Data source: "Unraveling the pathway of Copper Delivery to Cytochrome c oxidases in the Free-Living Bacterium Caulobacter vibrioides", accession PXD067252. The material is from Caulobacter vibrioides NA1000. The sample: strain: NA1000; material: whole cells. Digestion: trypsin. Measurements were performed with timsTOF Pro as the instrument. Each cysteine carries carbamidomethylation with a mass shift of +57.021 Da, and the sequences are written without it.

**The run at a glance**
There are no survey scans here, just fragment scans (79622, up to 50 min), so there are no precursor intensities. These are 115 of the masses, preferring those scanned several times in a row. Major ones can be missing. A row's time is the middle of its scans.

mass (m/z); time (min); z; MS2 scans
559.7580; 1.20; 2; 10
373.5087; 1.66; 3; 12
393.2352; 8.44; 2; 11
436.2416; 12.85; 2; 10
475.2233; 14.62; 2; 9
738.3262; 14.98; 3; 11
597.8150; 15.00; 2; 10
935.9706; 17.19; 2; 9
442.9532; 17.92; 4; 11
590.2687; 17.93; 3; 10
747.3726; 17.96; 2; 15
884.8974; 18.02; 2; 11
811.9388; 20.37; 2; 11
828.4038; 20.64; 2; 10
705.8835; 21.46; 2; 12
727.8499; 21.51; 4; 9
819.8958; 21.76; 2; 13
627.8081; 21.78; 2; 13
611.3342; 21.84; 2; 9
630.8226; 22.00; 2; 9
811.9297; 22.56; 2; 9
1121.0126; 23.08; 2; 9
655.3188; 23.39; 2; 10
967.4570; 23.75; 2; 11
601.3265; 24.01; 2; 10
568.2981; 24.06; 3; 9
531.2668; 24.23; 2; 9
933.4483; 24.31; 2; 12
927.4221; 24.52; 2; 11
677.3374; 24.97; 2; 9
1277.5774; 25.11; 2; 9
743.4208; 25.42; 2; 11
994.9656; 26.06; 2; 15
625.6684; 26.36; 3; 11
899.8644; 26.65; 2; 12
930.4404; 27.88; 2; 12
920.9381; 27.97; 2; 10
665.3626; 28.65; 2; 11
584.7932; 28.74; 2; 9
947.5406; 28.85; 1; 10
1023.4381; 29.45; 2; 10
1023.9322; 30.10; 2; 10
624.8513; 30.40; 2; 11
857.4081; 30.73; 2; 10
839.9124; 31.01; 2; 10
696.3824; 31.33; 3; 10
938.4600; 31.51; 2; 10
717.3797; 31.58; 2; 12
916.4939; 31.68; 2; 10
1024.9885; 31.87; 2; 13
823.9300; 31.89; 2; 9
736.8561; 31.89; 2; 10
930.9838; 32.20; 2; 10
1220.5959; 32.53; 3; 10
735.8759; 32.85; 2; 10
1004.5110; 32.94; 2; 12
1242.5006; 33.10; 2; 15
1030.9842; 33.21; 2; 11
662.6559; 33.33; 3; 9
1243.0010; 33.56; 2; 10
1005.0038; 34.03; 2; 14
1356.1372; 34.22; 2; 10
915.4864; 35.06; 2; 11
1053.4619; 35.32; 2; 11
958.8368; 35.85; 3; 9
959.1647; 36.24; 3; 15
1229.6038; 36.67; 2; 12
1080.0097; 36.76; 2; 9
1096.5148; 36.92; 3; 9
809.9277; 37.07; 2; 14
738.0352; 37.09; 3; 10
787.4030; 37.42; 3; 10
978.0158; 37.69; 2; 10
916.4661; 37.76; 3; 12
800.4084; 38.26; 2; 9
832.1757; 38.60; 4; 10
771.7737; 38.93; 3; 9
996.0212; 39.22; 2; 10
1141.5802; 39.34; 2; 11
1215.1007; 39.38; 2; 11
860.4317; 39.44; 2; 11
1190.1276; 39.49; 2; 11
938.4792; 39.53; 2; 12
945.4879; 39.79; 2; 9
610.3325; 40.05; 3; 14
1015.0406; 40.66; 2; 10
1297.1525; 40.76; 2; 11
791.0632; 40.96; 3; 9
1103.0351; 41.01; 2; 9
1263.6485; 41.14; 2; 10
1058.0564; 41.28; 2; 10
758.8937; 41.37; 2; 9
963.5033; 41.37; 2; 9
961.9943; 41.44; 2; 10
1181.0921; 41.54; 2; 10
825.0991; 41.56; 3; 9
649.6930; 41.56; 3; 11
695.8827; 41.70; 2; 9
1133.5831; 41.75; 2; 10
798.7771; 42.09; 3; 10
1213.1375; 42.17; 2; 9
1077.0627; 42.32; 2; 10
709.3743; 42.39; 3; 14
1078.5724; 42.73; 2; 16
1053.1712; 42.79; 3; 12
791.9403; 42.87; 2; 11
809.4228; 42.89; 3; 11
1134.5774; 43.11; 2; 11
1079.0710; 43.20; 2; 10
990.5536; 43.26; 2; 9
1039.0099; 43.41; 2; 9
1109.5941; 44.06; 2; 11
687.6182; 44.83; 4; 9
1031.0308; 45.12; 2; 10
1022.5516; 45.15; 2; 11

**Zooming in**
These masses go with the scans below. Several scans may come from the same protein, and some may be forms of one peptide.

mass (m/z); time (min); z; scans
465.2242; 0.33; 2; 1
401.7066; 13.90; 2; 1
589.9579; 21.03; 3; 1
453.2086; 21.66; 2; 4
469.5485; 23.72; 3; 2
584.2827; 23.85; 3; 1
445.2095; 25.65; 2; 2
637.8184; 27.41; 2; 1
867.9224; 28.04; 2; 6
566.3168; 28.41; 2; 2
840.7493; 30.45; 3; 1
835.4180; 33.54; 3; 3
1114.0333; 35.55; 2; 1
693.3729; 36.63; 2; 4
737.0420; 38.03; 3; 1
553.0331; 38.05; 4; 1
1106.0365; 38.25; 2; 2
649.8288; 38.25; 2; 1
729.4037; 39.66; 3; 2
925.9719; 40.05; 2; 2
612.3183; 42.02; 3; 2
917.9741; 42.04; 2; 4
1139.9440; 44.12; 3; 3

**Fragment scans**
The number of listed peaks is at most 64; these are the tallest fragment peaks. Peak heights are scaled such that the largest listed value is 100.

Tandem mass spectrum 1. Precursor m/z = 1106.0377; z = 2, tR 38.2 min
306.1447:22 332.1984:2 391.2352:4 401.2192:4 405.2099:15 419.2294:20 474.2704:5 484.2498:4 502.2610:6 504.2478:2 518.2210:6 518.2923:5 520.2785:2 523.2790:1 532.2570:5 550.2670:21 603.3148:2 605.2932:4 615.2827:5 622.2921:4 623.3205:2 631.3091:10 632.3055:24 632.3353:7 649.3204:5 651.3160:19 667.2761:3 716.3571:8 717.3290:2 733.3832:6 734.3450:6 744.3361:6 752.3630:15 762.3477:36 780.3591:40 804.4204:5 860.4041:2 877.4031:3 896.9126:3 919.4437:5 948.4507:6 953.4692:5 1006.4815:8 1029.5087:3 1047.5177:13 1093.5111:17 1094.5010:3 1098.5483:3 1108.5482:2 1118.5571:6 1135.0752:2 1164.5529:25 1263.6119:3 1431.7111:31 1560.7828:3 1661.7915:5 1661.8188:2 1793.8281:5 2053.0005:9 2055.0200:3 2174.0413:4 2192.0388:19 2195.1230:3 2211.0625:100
Putative IDs:
  SAFLMTEPAVASSDATNIETR [very high]
Protein: Acyl-CoA dehydrogenase (CCNA_00726, A0A0H3C5E8)
Peak identities:
mz,ion
306.1447,b3
332.1984,AFL internal
391.2352,a4
401.2192,b4-H2O
405.2099,y3
419.2294,b4
518.2923,y4
532.2570,b5-H2O
550.2670,b5
623.3205,a6
632.3055,y12++
632.3353,y5
651.3160,b6
716.3571,y14++
733.3832,y6
752.3630,a7
762.3477,b7-H2O
780.3591,b7
804.4204,y7
877.4031,b8
896.9126,y17++
919.4437,y8
948.4507,b9
953.4692,y18++
1006.4815,y9
1029.5087,b10-H2O
1047.5177,b10
1093.5111,y10
1118.5571,b11
1164.5529,y11
1263.6119,y12
1431.7111,y14
1661.7915,y16
2053.0005,y19
2211.0625,parent

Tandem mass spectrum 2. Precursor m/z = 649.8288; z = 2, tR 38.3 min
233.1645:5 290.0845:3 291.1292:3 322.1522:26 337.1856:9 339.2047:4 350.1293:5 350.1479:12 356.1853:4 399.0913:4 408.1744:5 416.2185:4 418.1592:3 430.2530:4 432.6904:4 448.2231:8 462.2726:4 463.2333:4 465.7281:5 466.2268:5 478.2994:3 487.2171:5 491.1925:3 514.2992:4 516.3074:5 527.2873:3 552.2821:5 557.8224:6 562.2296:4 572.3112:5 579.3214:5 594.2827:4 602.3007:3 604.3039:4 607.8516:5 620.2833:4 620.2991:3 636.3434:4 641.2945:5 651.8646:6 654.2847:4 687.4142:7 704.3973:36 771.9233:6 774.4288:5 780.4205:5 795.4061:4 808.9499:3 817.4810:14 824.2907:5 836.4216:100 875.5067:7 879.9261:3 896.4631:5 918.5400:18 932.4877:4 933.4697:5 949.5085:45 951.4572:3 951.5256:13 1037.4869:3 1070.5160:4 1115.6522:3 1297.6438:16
Putative IDs:
  YWLGETQFVR [low]
Protein: Cell division coordinator CpoB (ybgF, A0A0H3CBB8), if the peptide is right
Peak identities:
mz,ion
322.1522,a2
350.1479,b2
463.2333,b3
836.4216,y7
932.4877,y8-NH3
949.5085,y8

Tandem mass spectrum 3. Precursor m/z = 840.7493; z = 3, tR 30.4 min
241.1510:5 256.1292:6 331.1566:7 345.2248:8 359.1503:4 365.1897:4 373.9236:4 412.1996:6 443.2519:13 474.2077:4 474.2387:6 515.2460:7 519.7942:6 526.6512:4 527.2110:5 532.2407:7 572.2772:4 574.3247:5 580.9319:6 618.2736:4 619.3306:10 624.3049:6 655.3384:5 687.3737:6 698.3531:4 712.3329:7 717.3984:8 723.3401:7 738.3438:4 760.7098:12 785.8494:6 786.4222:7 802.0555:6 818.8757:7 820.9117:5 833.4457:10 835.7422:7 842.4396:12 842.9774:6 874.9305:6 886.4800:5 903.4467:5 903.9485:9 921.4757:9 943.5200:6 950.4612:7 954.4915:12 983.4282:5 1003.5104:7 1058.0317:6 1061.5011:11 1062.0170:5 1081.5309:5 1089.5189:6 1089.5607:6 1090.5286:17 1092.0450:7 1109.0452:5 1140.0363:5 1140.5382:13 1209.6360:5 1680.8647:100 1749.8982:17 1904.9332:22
Putative IDs:
  AAVTGDTVGDPYKDTSGPAVNPM(ox)IK [high]
Protein: K(+)-insensitive pyrophosphate-energized proton pump (hppA, Q9A8J0)
Peak identities:
mz,ion
443.2519,y8++
515.2460,b6
717.3984,y6
874.9305,y16++
903.4467,y17++
903.9485,y17++ isotope
1003.5104,y19++
1089.5189,y21++
1140.0363,y22++
1904.9332,y18

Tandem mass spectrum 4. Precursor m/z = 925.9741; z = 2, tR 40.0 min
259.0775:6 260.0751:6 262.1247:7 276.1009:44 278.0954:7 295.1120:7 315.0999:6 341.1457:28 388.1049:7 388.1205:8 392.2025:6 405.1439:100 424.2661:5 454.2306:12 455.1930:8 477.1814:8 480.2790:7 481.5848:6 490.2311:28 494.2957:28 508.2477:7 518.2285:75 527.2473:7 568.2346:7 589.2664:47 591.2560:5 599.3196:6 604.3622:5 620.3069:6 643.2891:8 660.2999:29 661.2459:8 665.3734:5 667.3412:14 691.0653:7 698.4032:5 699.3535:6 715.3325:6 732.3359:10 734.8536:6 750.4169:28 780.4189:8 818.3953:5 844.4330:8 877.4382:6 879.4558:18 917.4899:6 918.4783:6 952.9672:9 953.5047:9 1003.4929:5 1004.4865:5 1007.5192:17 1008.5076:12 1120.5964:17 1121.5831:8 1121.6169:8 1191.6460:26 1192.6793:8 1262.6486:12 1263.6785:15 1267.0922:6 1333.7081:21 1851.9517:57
Putative IDs:
  M(ox)QEIAAAIQEGAQAYLK [very high]
Protein: K(+)-insensitive pyrophosphate-energized proton pump (hppA, Q9A8J0)
Peak identities:
mz,ion
259.0775,b2-NH3
276.1009,b2
341.1457,b3-CH4SO
388.1205,b3-NH3
405.1439,b3
454.2306,b4-CH4SO
490.2311,a4
494.2957,y4
518.2285,b4
589.2664,b5
660.2999,b6
667.3412,b7-CH4SO
750.4169,y7
844.4330,b8
879.4558,y8
1007.5192,y9
1120.5964,y10
1191.6460,y11
1333.7081,y13

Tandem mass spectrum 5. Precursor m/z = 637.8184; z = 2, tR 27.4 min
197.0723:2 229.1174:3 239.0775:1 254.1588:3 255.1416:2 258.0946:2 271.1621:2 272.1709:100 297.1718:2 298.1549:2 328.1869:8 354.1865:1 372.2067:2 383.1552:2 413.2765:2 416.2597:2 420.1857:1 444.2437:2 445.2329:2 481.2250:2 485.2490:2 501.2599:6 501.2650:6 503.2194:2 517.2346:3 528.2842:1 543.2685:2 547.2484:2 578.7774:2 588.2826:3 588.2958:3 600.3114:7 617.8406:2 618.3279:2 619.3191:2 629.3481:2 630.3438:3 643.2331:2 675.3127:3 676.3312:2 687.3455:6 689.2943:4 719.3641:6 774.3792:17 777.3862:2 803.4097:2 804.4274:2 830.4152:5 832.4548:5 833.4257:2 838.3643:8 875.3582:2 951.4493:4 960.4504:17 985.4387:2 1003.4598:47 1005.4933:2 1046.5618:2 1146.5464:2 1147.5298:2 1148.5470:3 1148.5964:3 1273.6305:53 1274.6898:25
Putative IDs:
  KWWSSGVGDPR [very high]
Protein: Acyl-CoA dehydrogenase (CCNA_00726, A0A0H3C5E8)
Peak identities:
mz,ion
254.1588,y2-H2O
255.1416,y2-NH3
272.1709,y2
297.1718,b2-H2O
298.1549,b2-NH3
501.2599,b3
588.2958,b4
600.3114,y6
675.3127,b5
687.3455,y7
774.3792,y8
960.4504,y9
985.4387,b9-H2O
1003.4598,b9
1146.5464,y10
Looks chimeric with: KDSILSTDAGLR (2+, m/z 638.35): y4 416.2597, b4 444.2437, y7 719.3641, y8 832.4548

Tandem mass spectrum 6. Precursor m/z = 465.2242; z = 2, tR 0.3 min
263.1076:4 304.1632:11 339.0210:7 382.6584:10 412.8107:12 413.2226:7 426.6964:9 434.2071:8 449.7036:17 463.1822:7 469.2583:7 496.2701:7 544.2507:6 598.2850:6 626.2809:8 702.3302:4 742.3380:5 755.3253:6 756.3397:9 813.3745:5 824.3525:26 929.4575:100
Putative IDs: unknown

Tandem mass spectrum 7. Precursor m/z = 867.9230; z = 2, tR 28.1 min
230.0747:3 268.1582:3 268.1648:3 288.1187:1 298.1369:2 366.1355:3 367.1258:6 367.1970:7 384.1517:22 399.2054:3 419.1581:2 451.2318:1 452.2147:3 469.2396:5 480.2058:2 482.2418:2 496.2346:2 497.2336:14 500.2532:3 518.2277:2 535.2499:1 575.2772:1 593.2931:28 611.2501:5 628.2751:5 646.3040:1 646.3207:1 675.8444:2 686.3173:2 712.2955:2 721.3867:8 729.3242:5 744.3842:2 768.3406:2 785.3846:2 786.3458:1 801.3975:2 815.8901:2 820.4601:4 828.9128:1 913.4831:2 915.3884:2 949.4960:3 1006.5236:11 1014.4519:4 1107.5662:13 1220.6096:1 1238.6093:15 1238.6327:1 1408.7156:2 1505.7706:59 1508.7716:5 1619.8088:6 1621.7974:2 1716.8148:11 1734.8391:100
Putative IDs:
  DNPGIMTGEVKPEYGK [very high]
Protein: K(+)-insensitive pyrophosphate-energized proton pump (hppA, Q9A8J0)
Peak identities:
mz,ion
230.0747,b2
268.1648,PGI internal
288.1187,TGE internal
367.1258,b4-NH3
367.1970,y3
384.1517,b4
399.2054,PGIM internal
419.1581,MTGE internal
469.2396,a5
480.2058,b5-NH3
496.2346,y4
497.2336,b5
500.2532,PGIMT internal
575.2772,y5-H2O
593.2931,y5
611.2501,b6-NH3
628.2751,b6
712.2955,b7-NH3
721.3867,y6
729.3242,b7
744.3842,y14-H2O++
768.3406,b8-H2O
786.3458,b8
801.3975,y15-H2O++
820.4601,y7
915.3884,b9
949.4960,y8
1006.5236,y9
1014.4519,b10
1107.5662,y10
1220.6096,y11-H2O
1238.6093,y11
1408.7156,y13
1505.7706,y14
1619.8088,y15
1734.8391,parent

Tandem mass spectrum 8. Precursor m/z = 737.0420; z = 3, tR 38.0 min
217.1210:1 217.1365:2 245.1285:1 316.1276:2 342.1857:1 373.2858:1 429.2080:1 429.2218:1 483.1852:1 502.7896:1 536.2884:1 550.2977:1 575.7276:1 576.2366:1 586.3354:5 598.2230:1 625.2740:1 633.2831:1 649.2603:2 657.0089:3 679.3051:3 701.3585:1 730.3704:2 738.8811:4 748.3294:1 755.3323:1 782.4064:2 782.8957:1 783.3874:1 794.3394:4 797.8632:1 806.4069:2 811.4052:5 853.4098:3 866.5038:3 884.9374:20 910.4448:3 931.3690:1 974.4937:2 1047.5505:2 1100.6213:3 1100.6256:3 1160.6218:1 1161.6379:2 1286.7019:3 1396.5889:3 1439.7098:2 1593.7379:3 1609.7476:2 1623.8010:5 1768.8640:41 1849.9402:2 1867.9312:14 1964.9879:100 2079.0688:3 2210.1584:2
Putative IDs:
  MLPVFGYDDAPHGHAEVILK [very high]
Protein: Acyl-CoA dehydrogenase (CCNA_00726, A0A0H3C5E8)
Peak identities:
mz,ion
217.1365,a2
245.1285,b2
342.1857,b3
373.2858,y3
483.1852,FGYD internal
586.3354,y11++
679.3051,PVFGYD internal
701.3585,y13++
782.8957,y14++
811.4052,y15++
866.5038,y8
884.9374,y16++
974.4937,y18-NH3++
1100.6213,y10
1286.7019,y12
1768.8640,y16
1849.9402,y17-H2O
1867.9312,y17
1964.9879,y18

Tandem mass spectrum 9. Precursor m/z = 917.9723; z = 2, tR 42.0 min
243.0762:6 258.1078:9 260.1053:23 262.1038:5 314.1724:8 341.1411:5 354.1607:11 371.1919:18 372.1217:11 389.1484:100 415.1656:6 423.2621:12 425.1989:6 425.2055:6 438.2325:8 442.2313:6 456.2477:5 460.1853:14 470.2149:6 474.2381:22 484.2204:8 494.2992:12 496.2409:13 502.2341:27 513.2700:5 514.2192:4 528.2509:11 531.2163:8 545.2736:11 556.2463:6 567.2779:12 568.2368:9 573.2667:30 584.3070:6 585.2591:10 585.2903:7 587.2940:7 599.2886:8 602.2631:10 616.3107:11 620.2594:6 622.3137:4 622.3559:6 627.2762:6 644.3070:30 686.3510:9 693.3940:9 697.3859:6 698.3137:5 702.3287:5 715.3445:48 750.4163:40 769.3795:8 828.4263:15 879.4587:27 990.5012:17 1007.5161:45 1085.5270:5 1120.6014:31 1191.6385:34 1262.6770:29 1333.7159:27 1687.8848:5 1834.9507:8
Against scan 4, the neutral mass is about 16.00 Da lighter. Shared peaks include scan 4's y4, y7, y8, y9, y10, y11 and y13. Shifted by that mass: scan 4's b2 to 260.1053, b3 to 389.1484, b4 to 502.2341, b5 to 573.2667, b6 to 644.3070.
Putative IDs:
  MQEIAAAIQEGAQAYLK [very high]
Protein: K(+)-insensitive pyrophosphate-energized proton pump (hppA, Q9A8J0)
Peak identities:
mz,ion
258.1078,QE internal
260.1053,b2
314.1724,EIA internal
371.1919,QEI internal
372.1217,b3-NH3
389.1484,b3
423.2621,y3
442.2313,QEIA internal
474.2381,a4
484.2204,b4-H2O
494.2992,y4
502.2341,b4
545.2736,a5
556.2463,b5-NH3
573.2667,b5
616.3107,a6
622.3559,y5
627.2762,b6-NH3
644.3070,b6
693.3940,y6
698.3137,b7-NH3
715.3445,b7
750.4163,y7
828.4263,b8
879.4587,y8
1007.5161,y9
1085.5270,b10
1120.6014,y10
1191.6385,y11
1262.6770,y12
1333.7159,y13
1834.9507,parent

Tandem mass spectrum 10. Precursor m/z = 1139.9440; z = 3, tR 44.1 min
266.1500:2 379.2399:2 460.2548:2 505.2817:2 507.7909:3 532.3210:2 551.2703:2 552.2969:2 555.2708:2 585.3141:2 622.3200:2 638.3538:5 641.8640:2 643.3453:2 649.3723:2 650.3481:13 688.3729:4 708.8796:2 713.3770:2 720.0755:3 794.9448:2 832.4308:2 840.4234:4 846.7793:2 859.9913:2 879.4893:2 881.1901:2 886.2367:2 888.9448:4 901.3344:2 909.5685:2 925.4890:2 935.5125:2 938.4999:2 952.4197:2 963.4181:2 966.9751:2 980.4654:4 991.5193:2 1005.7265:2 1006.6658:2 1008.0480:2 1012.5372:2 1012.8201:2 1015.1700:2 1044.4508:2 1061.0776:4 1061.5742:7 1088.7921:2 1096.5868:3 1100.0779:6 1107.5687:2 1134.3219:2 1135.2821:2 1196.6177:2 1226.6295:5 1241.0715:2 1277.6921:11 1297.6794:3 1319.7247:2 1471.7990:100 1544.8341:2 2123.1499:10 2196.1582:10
Putative IDs:
  TLADLQAAATAQAAPPLAGDVPPPPAPPADPAVAFK [low]
Protein: Cell division coordinator CpoB (ybgF, A0A0H3CBB8), if the peptide is right
Peak identities:
mz,ion
266.1500,APP internal
460.2548,PPPPA internal
713.3770,b7
938.4999,b10-H2O
1012.5372,y10
1061.0776,y22++
1061.5742,y22++ isotope
1096.5868,y23++
1226.6295,b13
1277.6921,y13
1297.6794,b14
1471.7990,y15
2123.1499,b23-H2O

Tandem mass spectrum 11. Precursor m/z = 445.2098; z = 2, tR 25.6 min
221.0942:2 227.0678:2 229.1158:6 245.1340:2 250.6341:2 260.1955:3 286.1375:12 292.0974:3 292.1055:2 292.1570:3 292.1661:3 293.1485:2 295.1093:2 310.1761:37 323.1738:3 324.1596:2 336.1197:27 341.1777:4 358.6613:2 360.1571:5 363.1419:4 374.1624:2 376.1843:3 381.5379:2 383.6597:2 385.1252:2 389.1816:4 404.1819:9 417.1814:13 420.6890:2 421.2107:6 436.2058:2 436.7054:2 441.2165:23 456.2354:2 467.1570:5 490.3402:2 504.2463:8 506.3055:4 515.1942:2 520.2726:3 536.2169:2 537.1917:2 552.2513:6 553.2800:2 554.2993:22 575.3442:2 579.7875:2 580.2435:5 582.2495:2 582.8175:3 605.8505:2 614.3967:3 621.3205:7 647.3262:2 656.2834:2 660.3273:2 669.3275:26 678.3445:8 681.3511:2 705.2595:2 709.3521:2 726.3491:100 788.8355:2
Putative IDs:
  YGDLMYK [very high]
Protein: Acyl-CoA dehydrogenase (CCNA_00726, A0A0H3C5E8)
Peak identities:
mz,ion
221.0942,b2
245.1340,LM internal
286.1375,GDL internal
292.1661,y2-H2O
293.1485,y2-NH3
295.1093,MY internal
310.1761,y2
336.1197,b3
360.1571,DLM internal
417.1814,GDLM internal
436.2058,parent-H2O++
441.2165,y3
552.2513,a5
554.2993,y4
580.2435,b5
669.3275,y5
726.3491,y6

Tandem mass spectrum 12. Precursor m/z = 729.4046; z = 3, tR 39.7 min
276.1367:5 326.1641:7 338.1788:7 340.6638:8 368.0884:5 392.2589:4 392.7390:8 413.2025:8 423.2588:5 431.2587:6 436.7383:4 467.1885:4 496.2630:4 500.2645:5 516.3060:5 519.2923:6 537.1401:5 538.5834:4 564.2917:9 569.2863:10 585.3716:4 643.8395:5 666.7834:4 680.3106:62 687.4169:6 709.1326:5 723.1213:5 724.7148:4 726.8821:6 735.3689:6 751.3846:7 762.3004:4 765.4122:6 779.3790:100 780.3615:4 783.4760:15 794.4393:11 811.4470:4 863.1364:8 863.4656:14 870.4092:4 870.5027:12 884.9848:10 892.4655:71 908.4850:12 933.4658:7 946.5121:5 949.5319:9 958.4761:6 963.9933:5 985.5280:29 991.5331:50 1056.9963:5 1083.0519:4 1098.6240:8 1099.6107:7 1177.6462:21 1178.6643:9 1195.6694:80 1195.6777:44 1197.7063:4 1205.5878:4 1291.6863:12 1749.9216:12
Putative IDs:
  HAQQSQVLVPLDSPGIEIVR [high]
Protein: Acyl-CoA dehydrogenase (CCNA_00726, A0A0H3C5E8)
Peak identities:
mz,ion
340.6638,b6++
413.2025,PLDS internal
496.2630,b9++
516.3060,y4
680.3106,b6
751.3846,a7
779.3790,b7
783.4760,y7
870.5027,y8
892.4655,b8
985.5280,y9
991.5331,b9
1098.6240,y10
1177.6462,y11-H2O
1195.6694,y11

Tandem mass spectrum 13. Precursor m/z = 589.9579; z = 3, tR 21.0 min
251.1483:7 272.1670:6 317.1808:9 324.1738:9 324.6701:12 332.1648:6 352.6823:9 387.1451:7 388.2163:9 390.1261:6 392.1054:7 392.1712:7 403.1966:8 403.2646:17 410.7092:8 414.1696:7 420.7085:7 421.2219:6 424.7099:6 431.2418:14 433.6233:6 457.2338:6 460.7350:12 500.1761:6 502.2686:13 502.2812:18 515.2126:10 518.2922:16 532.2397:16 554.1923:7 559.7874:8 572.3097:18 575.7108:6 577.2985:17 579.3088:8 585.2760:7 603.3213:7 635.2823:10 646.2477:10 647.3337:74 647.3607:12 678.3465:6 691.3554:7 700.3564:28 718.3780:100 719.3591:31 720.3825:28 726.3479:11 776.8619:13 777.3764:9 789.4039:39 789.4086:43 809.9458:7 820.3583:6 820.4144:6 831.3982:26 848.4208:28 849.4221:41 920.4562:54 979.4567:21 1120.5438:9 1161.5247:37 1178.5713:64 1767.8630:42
Putative IDs: unidentified

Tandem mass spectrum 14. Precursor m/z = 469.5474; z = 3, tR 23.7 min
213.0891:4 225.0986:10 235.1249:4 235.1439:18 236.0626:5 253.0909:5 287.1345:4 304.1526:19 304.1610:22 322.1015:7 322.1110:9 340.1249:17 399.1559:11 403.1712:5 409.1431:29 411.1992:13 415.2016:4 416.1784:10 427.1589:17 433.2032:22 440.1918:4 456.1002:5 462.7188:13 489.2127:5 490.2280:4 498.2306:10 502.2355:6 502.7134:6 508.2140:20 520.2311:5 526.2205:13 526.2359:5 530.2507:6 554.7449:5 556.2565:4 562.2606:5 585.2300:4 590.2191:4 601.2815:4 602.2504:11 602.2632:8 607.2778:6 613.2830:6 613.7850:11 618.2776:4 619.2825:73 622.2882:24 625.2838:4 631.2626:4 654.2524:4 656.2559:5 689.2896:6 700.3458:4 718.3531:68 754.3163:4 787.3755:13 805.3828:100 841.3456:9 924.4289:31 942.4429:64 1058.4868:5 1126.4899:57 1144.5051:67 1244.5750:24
Putative IDs:
  YVSDHSVWEER [very high]
Protein: Acyl-CoA dehydrogenase (CCNA_00726, A0A0H3C5E8)
Peak identities:
mz,ion
225.0986,HS internal
235.1439,a2
253.0909,DH internal
287.1345,y2-NH3
304.1610,y2
340.1249,SDH internal
416.1784,y3-NH3
427.1589,SDHS internal
433.2032,y3
462.7188,y7-H2O++
520.2311,y8-H2O++
613.2830,y10-H2O++
619.2825,y4
622.2882,y10++
689.2896,b6
700.3458,y5-H2O
718.3531,y5
787.3755,y6-H2O
805.3828,y6
924.4289,y7-H2O
942.4429,y7
1126.4899,y9-H2O
1144.5051,y9

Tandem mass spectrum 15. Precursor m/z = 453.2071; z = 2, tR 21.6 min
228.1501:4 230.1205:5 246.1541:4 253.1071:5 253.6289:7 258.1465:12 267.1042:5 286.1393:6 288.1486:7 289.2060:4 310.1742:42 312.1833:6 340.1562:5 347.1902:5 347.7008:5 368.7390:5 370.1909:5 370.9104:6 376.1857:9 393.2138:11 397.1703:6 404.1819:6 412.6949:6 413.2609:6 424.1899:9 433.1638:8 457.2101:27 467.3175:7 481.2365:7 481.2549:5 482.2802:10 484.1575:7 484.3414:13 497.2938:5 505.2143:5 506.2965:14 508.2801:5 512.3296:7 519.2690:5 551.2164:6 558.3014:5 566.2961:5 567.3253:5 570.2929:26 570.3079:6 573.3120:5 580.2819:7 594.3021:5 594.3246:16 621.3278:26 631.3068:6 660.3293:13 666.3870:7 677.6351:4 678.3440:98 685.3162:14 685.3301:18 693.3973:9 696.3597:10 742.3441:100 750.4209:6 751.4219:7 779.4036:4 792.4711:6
Relative to scan 11, the neutral mass is about 15.99 Da heavier. Shared peaks include that scan's y2. Shifted by that mass: that scan's y3 to 457.2101, y4 to 570.2929, y5 to 685.3162, y6 to 742.3441.
Putative IDs:
  YGDLM(ox)YK [very high]
Protein: Acyl-CoA dehydrogenase (CCNA_00726, A0A0H3C5E8)
Peak identities:
mz,ion
286.1393,GDL internal
310.1742,y2
393.2138,y3-CH4SO
424.1899,LM(ox)Y internal
457.2101,y3
506.2965,y4-CH4SO
570.2929,y4
678.3440,y6-CH4SO
685.3162,y5
742.3441,y6

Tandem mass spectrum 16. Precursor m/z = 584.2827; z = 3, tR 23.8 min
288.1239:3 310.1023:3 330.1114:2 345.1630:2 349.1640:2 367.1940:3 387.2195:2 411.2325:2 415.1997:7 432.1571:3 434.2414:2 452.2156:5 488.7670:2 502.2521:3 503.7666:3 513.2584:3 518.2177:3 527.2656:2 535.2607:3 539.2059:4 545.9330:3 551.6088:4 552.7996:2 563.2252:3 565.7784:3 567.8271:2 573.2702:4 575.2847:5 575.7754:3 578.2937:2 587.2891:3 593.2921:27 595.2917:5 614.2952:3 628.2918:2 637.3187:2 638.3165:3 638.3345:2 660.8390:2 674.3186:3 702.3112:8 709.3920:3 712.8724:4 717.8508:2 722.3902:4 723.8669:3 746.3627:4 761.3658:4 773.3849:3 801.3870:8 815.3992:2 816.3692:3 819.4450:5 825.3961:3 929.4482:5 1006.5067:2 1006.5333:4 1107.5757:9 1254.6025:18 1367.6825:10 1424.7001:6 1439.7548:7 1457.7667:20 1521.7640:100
Compared with scan 7, the neutral mass is about 15.99 Da heavier. Recurring here: scan 7's y3, y5, y9 and y10. Moved by the same mass: scan 7's y11 to 1254.6025, y13 to 1424.7001, y14 to 1521.7640.
Putative IDs:
  DNPGIM(ox)TGEVKPEYGK [very high]
Protein: K(+)-insensitive pyrophosphate-energized proton pump (hppA, Q9A8J0)
Peak identities:
mz,ion
310.1023,b3-NH3
367.1940,y3
415.1997,PGIM(ox) internal
503.7666,y9++
573.2702,PGIM(ox)TG internal
575.2847,y5-H2O
593.2921,y5
628.2918,b12++
1006.5333,y9
1107.5757,y10
1254.6025,y11
1367.6825,y12
1424.7001,y13
1457.7667,y14-CH4SO
1521.7640,y14

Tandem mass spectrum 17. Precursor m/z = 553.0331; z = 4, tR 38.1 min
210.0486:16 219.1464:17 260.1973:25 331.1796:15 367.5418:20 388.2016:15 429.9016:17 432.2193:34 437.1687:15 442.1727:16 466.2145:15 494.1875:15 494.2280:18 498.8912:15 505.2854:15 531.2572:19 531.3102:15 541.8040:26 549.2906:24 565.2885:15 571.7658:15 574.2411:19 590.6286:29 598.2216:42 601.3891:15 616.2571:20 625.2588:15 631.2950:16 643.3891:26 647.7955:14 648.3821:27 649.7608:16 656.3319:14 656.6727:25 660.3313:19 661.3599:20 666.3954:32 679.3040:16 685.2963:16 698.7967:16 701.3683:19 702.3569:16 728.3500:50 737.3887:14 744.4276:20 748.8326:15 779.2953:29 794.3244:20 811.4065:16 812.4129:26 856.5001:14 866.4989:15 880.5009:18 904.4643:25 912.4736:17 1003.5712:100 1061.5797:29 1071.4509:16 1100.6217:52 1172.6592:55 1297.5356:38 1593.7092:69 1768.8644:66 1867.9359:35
The same neutral mass as scan 8, in a different charge state and at about the same time. Recurring here: scan 8's y8, y10, y13++, y15++, y16 and y17.
Putative IDs:
  MLPVFGYDDAPHGHAEVILK [high]
Protein: Acyl-CoA dehydrogenase (CCNA_00726, A0A0H3C5E8)
Peak identities:
mz,ion
260.1973,y2
367.5418,y10+++
541.8040,y10-H2O++
601.3891,y5
701.3683,y13++
811.4065,y15++
866.4989,y8
1003.5712,y9
1100.6217,y10
1768.8644,y16
1867.9359,y17

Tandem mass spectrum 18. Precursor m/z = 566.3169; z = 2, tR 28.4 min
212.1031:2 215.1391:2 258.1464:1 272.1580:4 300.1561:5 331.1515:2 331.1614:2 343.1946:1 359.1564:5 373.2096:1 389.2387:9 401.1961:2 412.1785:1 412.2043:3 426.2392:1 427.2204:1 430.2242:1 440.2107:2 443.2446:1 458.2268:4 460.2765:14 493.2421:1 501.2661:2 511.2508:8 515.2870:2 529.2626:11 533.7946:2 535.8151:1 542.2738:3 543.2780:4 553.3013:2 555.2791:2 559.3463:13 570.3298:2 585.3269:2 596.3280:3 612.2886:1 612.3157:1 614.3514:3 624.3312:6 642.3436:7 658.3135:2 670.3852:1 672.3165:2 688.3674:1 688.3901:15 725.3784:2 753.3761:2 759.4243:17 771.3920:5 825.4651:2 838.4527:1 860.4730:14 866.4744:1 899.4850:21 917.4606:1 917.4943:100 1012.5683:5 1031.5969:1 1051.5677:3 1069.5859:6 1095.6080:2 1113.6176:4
Putative IDs:
  TIGTAEVALEK [very high]
Protein: Acyl-CoA dehydrogenase (CCNA_00726, A0A0H3C5E8)
Peak identities:
mz,ion
215.1391,b2
258.1464,y2-H2O
272.1580,b3
300.1561,AEV internal
359.1564,GTAE internal
373.2096,b4
389.2387,y3
426.2392,b5-H2O
460.2765,y4
555.2791,b6-H2O
559.3463,y5
688.3901,y6
725.3784,b8-H2O
759.4243,y7
860.4730,y8
899.4850,y9-H2O
917.4943,y9
1012.5683,y10-H2O

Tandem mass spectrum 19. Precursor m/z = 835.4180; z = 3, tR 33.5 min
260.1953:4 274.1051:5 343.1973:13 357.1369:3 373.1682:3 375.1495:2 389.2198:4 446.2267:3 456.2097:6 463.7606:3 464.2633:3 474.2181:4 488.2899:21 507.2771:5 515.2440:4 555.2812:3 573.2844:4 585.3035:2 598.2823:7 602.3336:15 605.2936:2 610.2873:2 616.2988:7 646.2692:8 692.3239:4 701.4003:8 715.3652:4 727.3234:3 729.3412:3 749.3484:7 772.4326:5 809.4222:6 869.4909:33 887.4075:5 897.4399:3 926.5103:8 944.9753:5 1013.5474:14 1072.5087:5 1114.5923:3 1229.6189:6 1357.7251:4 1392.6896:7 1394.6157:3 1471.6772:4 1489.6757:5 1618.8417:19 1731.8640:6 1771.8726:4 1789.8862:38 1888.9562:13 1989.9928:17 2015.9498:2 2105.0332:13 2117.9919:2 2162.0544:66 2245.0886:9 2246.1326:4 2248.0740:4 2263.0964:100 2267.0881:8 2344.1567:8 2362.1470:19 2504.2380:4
Relative to scan 3, the neutral mass is about 15.99 Da lighter. The peaks in common include scan 3's b6. Moved by the same mass: scan 3's y6 to 701.4003, y18 to 1888.9562.
Putative IDs:
  AAVTGDTVGDPYKDTSGPAVNPMIK [very high]
Protein: K(+)-insensitive pyrophosphate-energized proton pump (hppA, Q9A8J0)
Peak identities:
mz,ion
260.1953,y2
274.1051,TGD internal
343.1973,b4
375.1495,TGDT internal
389.2198,PYK internal
463.7606,y9++
488.2899,y4
507.2771,y10++
515.2440,b6
585.3035,y5-NH3
598.2823,b7-H2O
602.3336,y5
605.2936,PYKDT internal
616.2988,b7
692.3239,PYKDTS internal
701.4003,y6
715.3652,b8
772.4326,y7
809.4222,y15++
869.4909,y8
887.4075,b10
926.5103,y9
944.9753,y18++
1013.5474,y10
1072.5087,y21-H2O++
1114.5923,y11
1229.6189,y12
1357.7251,y13
1771.8726,y17-H2O
1789.8862,y17
1888.9562,y18
1989.9928,y19
2105.0332,y20
2162.0544,y21
2245.0886,b23
2263.0964,y22
2344.1567,y23-H2O
2362.1470,y23
2504.2380,parent

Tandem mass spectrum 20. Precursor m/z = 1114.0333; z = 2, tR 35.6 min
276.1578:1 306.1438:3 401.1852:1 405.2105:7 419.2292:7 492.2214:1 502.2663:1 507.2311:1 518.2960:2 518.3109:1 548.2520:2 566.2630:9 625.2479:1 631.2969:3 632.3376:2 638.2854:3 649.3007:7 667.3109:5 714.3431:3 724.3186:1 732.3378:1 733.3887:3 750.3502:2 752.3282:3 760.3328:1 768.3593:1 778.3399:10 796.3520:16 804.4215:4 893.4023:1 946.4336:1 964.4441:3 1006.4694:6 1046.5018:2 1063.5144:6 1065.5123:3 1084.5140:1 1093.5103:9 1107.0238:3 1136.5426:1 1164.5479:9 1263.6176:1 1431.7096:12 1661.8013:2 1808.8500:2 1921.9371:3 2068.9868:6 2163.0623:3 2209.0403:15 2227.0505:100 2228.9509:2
Against scan 1, the neutral mass is about 15.99 Da heavier. The peaks in common include scan 1's y6, y7, y9, y10, y11, y12, y14 and y16. Shifted by that mass: that scan's b5 to 566.2630, b6 to 667.3109, b7 to 796.3520, b8 to 893.4023, b9 to 964.4441.
Putative IDs:
  SAFLM(ox)TEPAVASSDATNIETR [very high]
Protein: Acyl-CoA dehydrogenase (CCNA_00726, A0A0H3C5E8)
Peak identities:
mz,ion
306.1438,b3
405.2105,y3
419.2292,b4
502.2663,b5-CH4SO
518.2960,y4
548.2520,b5-H2O
566.2630,b5
632.3376,y5
649.3007,b6-H2O
667.3109,b6
733.3887,y6
768.3593,a7
778.3399,b7-H2O
796.3520,b7
804.4215,y7
893.4023,b8
946.4336,b9-H2O
964.4441,b9
1006.4694,y9
1063.5144,b10
1093.5103,y10
1164.5479,y11
1263.6176,y12
1431.7096,y14
1661.8013,y16
1808.8500,y17
1921.9371,y18
2068.9868,y19
2227.0505,parent

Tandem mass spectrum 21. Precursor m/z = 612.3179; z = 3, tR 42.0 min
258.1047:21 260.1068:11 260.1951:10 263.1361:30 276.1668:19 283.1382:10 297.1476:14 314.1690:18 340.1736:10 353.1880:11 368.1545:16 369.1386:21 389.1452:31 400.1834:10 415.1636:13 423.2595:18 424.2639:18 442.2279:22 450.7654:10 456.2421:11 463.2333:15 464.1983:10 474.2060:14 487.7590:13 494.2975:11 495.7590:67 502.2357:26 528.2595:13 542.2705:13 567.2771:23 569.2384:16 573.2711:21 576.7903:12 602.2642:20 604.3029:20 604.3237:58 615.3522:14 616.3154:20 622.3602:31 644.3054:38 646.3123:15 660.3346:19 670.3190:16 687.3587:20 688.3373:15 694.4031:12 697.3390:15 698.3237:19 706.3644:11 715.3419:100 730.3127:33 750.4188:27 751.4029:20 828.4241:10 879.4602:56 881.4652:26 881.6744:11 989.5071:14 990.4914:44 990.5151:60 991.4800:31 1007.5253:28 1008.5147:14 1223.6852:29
Same neutral mass as scan 9, at another charge and at about the same time. Recurring here: that scan's b7, b8, y3, y4, y5, y7, y8 and y9.
Putative IDs:
  MQEIAAAIQEGAQAYLK [very high]
Protein: K(+)-insensitive pyrophosphate-energized proton pump (hppA, Q9A8J0)
Peak identities:
mz,ion
260.1068,b2
260.1951,y2
314.1690,EIA internal
389.1452,b3
423.2595,y3
442.2279,QEIA internal
494.2975,y4
502.2357,b4
573.2711,b5
616.3154,a6
622.3602,y5
644.3054,b6
697.3390,b7-H2O
698.3237,b7-NH3
715.3419,b7
750.4188,y7
828.4241,b8
879.4602,y8
989.5071,y9-H2O
990.4914,y9-NH3
1007.5253,y9

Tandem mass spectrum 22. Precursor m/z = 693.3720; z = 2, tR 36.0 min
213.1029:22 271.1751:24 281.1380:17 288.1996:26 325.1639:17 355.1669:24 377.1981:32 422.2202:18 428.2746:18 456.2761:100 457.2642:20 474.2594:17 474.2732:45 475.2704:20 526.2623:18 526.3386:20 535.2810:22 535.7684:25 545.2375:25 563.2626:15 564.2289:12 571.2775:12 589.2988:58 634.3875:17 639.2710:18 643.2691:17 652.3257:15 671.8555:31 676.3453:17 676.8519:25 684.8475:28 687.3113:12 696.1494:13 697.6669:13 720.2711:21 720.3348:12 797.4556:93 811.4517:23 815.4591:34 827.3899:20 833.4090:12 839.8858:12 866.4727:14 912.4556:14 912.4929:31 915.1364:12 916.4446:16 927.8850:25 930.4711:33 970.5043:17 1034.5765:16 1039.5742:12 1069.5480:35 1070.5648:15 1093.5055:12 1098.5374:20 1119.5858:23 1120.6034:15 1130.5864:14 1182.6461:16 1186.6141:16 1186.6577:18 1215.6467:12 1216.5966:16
Putative IDs:
  WLRPLMN(deam)GEIR [very high]
Protein: Acyl-CoA dehydrogenase (CCNA_00726, A0A0H3C5E8)
Peak identities:
mz,ion
271.1751,y2-NH3
288.1996,y2
428.2746,a3
456.2761,b3
474.2732,y4
535.2810,y9-NH3++
571.2775,y5-H2O
589.2988,y5
684.8475,parent-NH3++
720.3348,y6
797.4556,b6
833.4090,y7
912.4556,y8-H2O
912.4929,b7
930.4711,y8
1069.5480,y9-NH3
1098.5374,b9
1182.6461,y10-NH3

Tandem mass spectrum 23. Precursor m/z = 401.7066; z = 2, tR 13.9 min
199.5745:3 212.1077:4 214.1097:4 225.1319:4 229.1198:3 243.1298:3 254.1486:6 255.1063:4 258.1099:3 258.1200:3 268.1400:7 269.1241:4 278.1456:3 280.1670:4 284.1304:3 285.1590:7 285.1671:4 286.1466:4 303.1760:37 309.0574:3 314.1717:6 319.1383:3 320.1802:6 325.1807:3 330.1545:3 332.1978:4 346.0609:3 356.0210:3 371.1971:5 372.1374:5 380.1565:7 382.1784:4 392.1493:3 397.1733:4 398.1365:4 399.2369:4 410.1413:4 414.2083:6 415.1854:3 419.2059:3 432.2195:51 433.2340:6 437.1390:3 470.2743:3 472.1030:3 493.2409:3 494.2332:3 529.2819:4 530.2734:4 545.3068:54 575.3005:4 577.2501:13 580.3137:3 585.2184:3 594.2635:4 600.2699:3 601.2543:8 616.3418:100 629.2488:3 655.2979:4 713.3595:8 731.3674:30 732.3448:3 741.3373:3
Putative IDs:
  ADALEQR [very high]
Protein: Cell division coordinator CpoB (ybgF, A0A0H3CBB8)
Peak identities:
mz,ion
258.1099,b3
285.1671,y2-H2O
286.1466,y2-NH3
303.1760,y2
314.1717,ALE internal
371.1971,b4
414.2083,y3-H2O
415.1854,y3-NH3
432.2195,y3
545.3068,y4
616.3418,y5
713.3595,y6-H2O
731.3674,y6

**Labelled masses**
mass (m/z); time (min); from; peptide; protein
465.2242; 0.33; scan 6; unknown; -
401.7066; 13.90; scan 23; ADALEQR; ybgF
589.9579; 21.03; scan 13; unknown; -
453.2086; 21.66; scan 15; YGDLM(ox)YK; Acyl-CoA dehydrogenase (A0A0H3C5E8)
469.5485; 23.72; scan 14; YVSDHSVWEER; Acyl-CoA dehydrogenase (A0A0H3C5E8)
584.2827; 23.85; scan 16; DNPGIM(ox)TGEVKPEYGK; hppA
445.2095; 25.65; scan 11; YGDLMYK; Acyl-CoA dehydrogenase (A0A0H3C5E8)
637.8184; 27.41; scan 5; KWWSSGVGDPR; Acyl-CoA dehydrogenase (A0A0H3C5E8)
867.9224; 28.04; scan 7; DNPGIMTGEVKPEYGK; hppA
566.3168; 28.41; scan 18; TIGTAEVALEK; Acyl-CoA dehydrogenase (A0A0H3C5E8)
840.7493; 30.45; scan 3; AAVTGDTVGDPYKDTSGPAVNPM(ox)IK; hppA
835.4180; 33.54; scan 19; AAVTGDTVGDPYKDTSGPAVNPMIK; hppA
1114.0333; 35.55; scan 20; SAFLM(ox)TEPAVASSDATNIETR; Acyl-CoA dehydrogenase (A0A0H3C5E8)
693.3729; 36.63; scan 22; WLRPLMN(deam)GEIR; Acyl-CoA dehydrogenase (A0A0H3C5E8)
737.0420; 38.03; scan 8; MLPVFGYDDAPHGHAEVILK; Acyl-CoA dehydrogenase (A0A0H3C5E8)
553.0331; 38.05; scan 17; MLPVFGYDDAPHGHAEVILK; Acyl-CoA dehydrogenase (A0A0H3C5E8)
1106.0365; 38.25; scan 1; SAFLMTEPAVASSDATNIETR; Acyl-CoA dehydrogenase (A0A0H3C5E8)
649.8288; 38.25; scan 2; YWLGETQFVR (uncertain); ybgF, if the peptide is right
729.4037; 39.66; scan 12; HAQQSQVLVPLDSPGIEIVR; Acyl-CoA dehydrogenase (A0A0H3C5E8)
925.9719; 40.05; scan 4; M(ox)QEIAAAIQEGAQAYLK; hppA
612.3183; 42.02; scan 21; MQEIAAAIQEGAQAYLK; hppA
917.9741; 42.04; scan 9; MQEIAAAIQEGAQAYLK; hppA
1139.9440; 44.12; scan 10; TLADLQAAATAQAAPPLAGDVPPPPAPPADPAVAFK (uncertain); ybgF, if the peptide is right

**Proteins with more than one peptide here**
- Scans 1, 5, 8, 11, 12, 14, 15, 17, 18, 20 and 22: 8 peptides of Acyl-CoA dehydrogenase (CCNA_00726, A0A0H3C5E8). These scans cover residues 133-164, 178-188, 206-245, 281-291, 305-315 and 414-420 of its 435 residues.
- Scans 3, 4, 7, 9, 16, 19 and 21: 3 peptides of K(+)-insensitive pyrophosphate-energized proton pump (hppA, Q9A8J0). These scans cover residues 36-52, 559-574 and 671-695 of its 712 residues.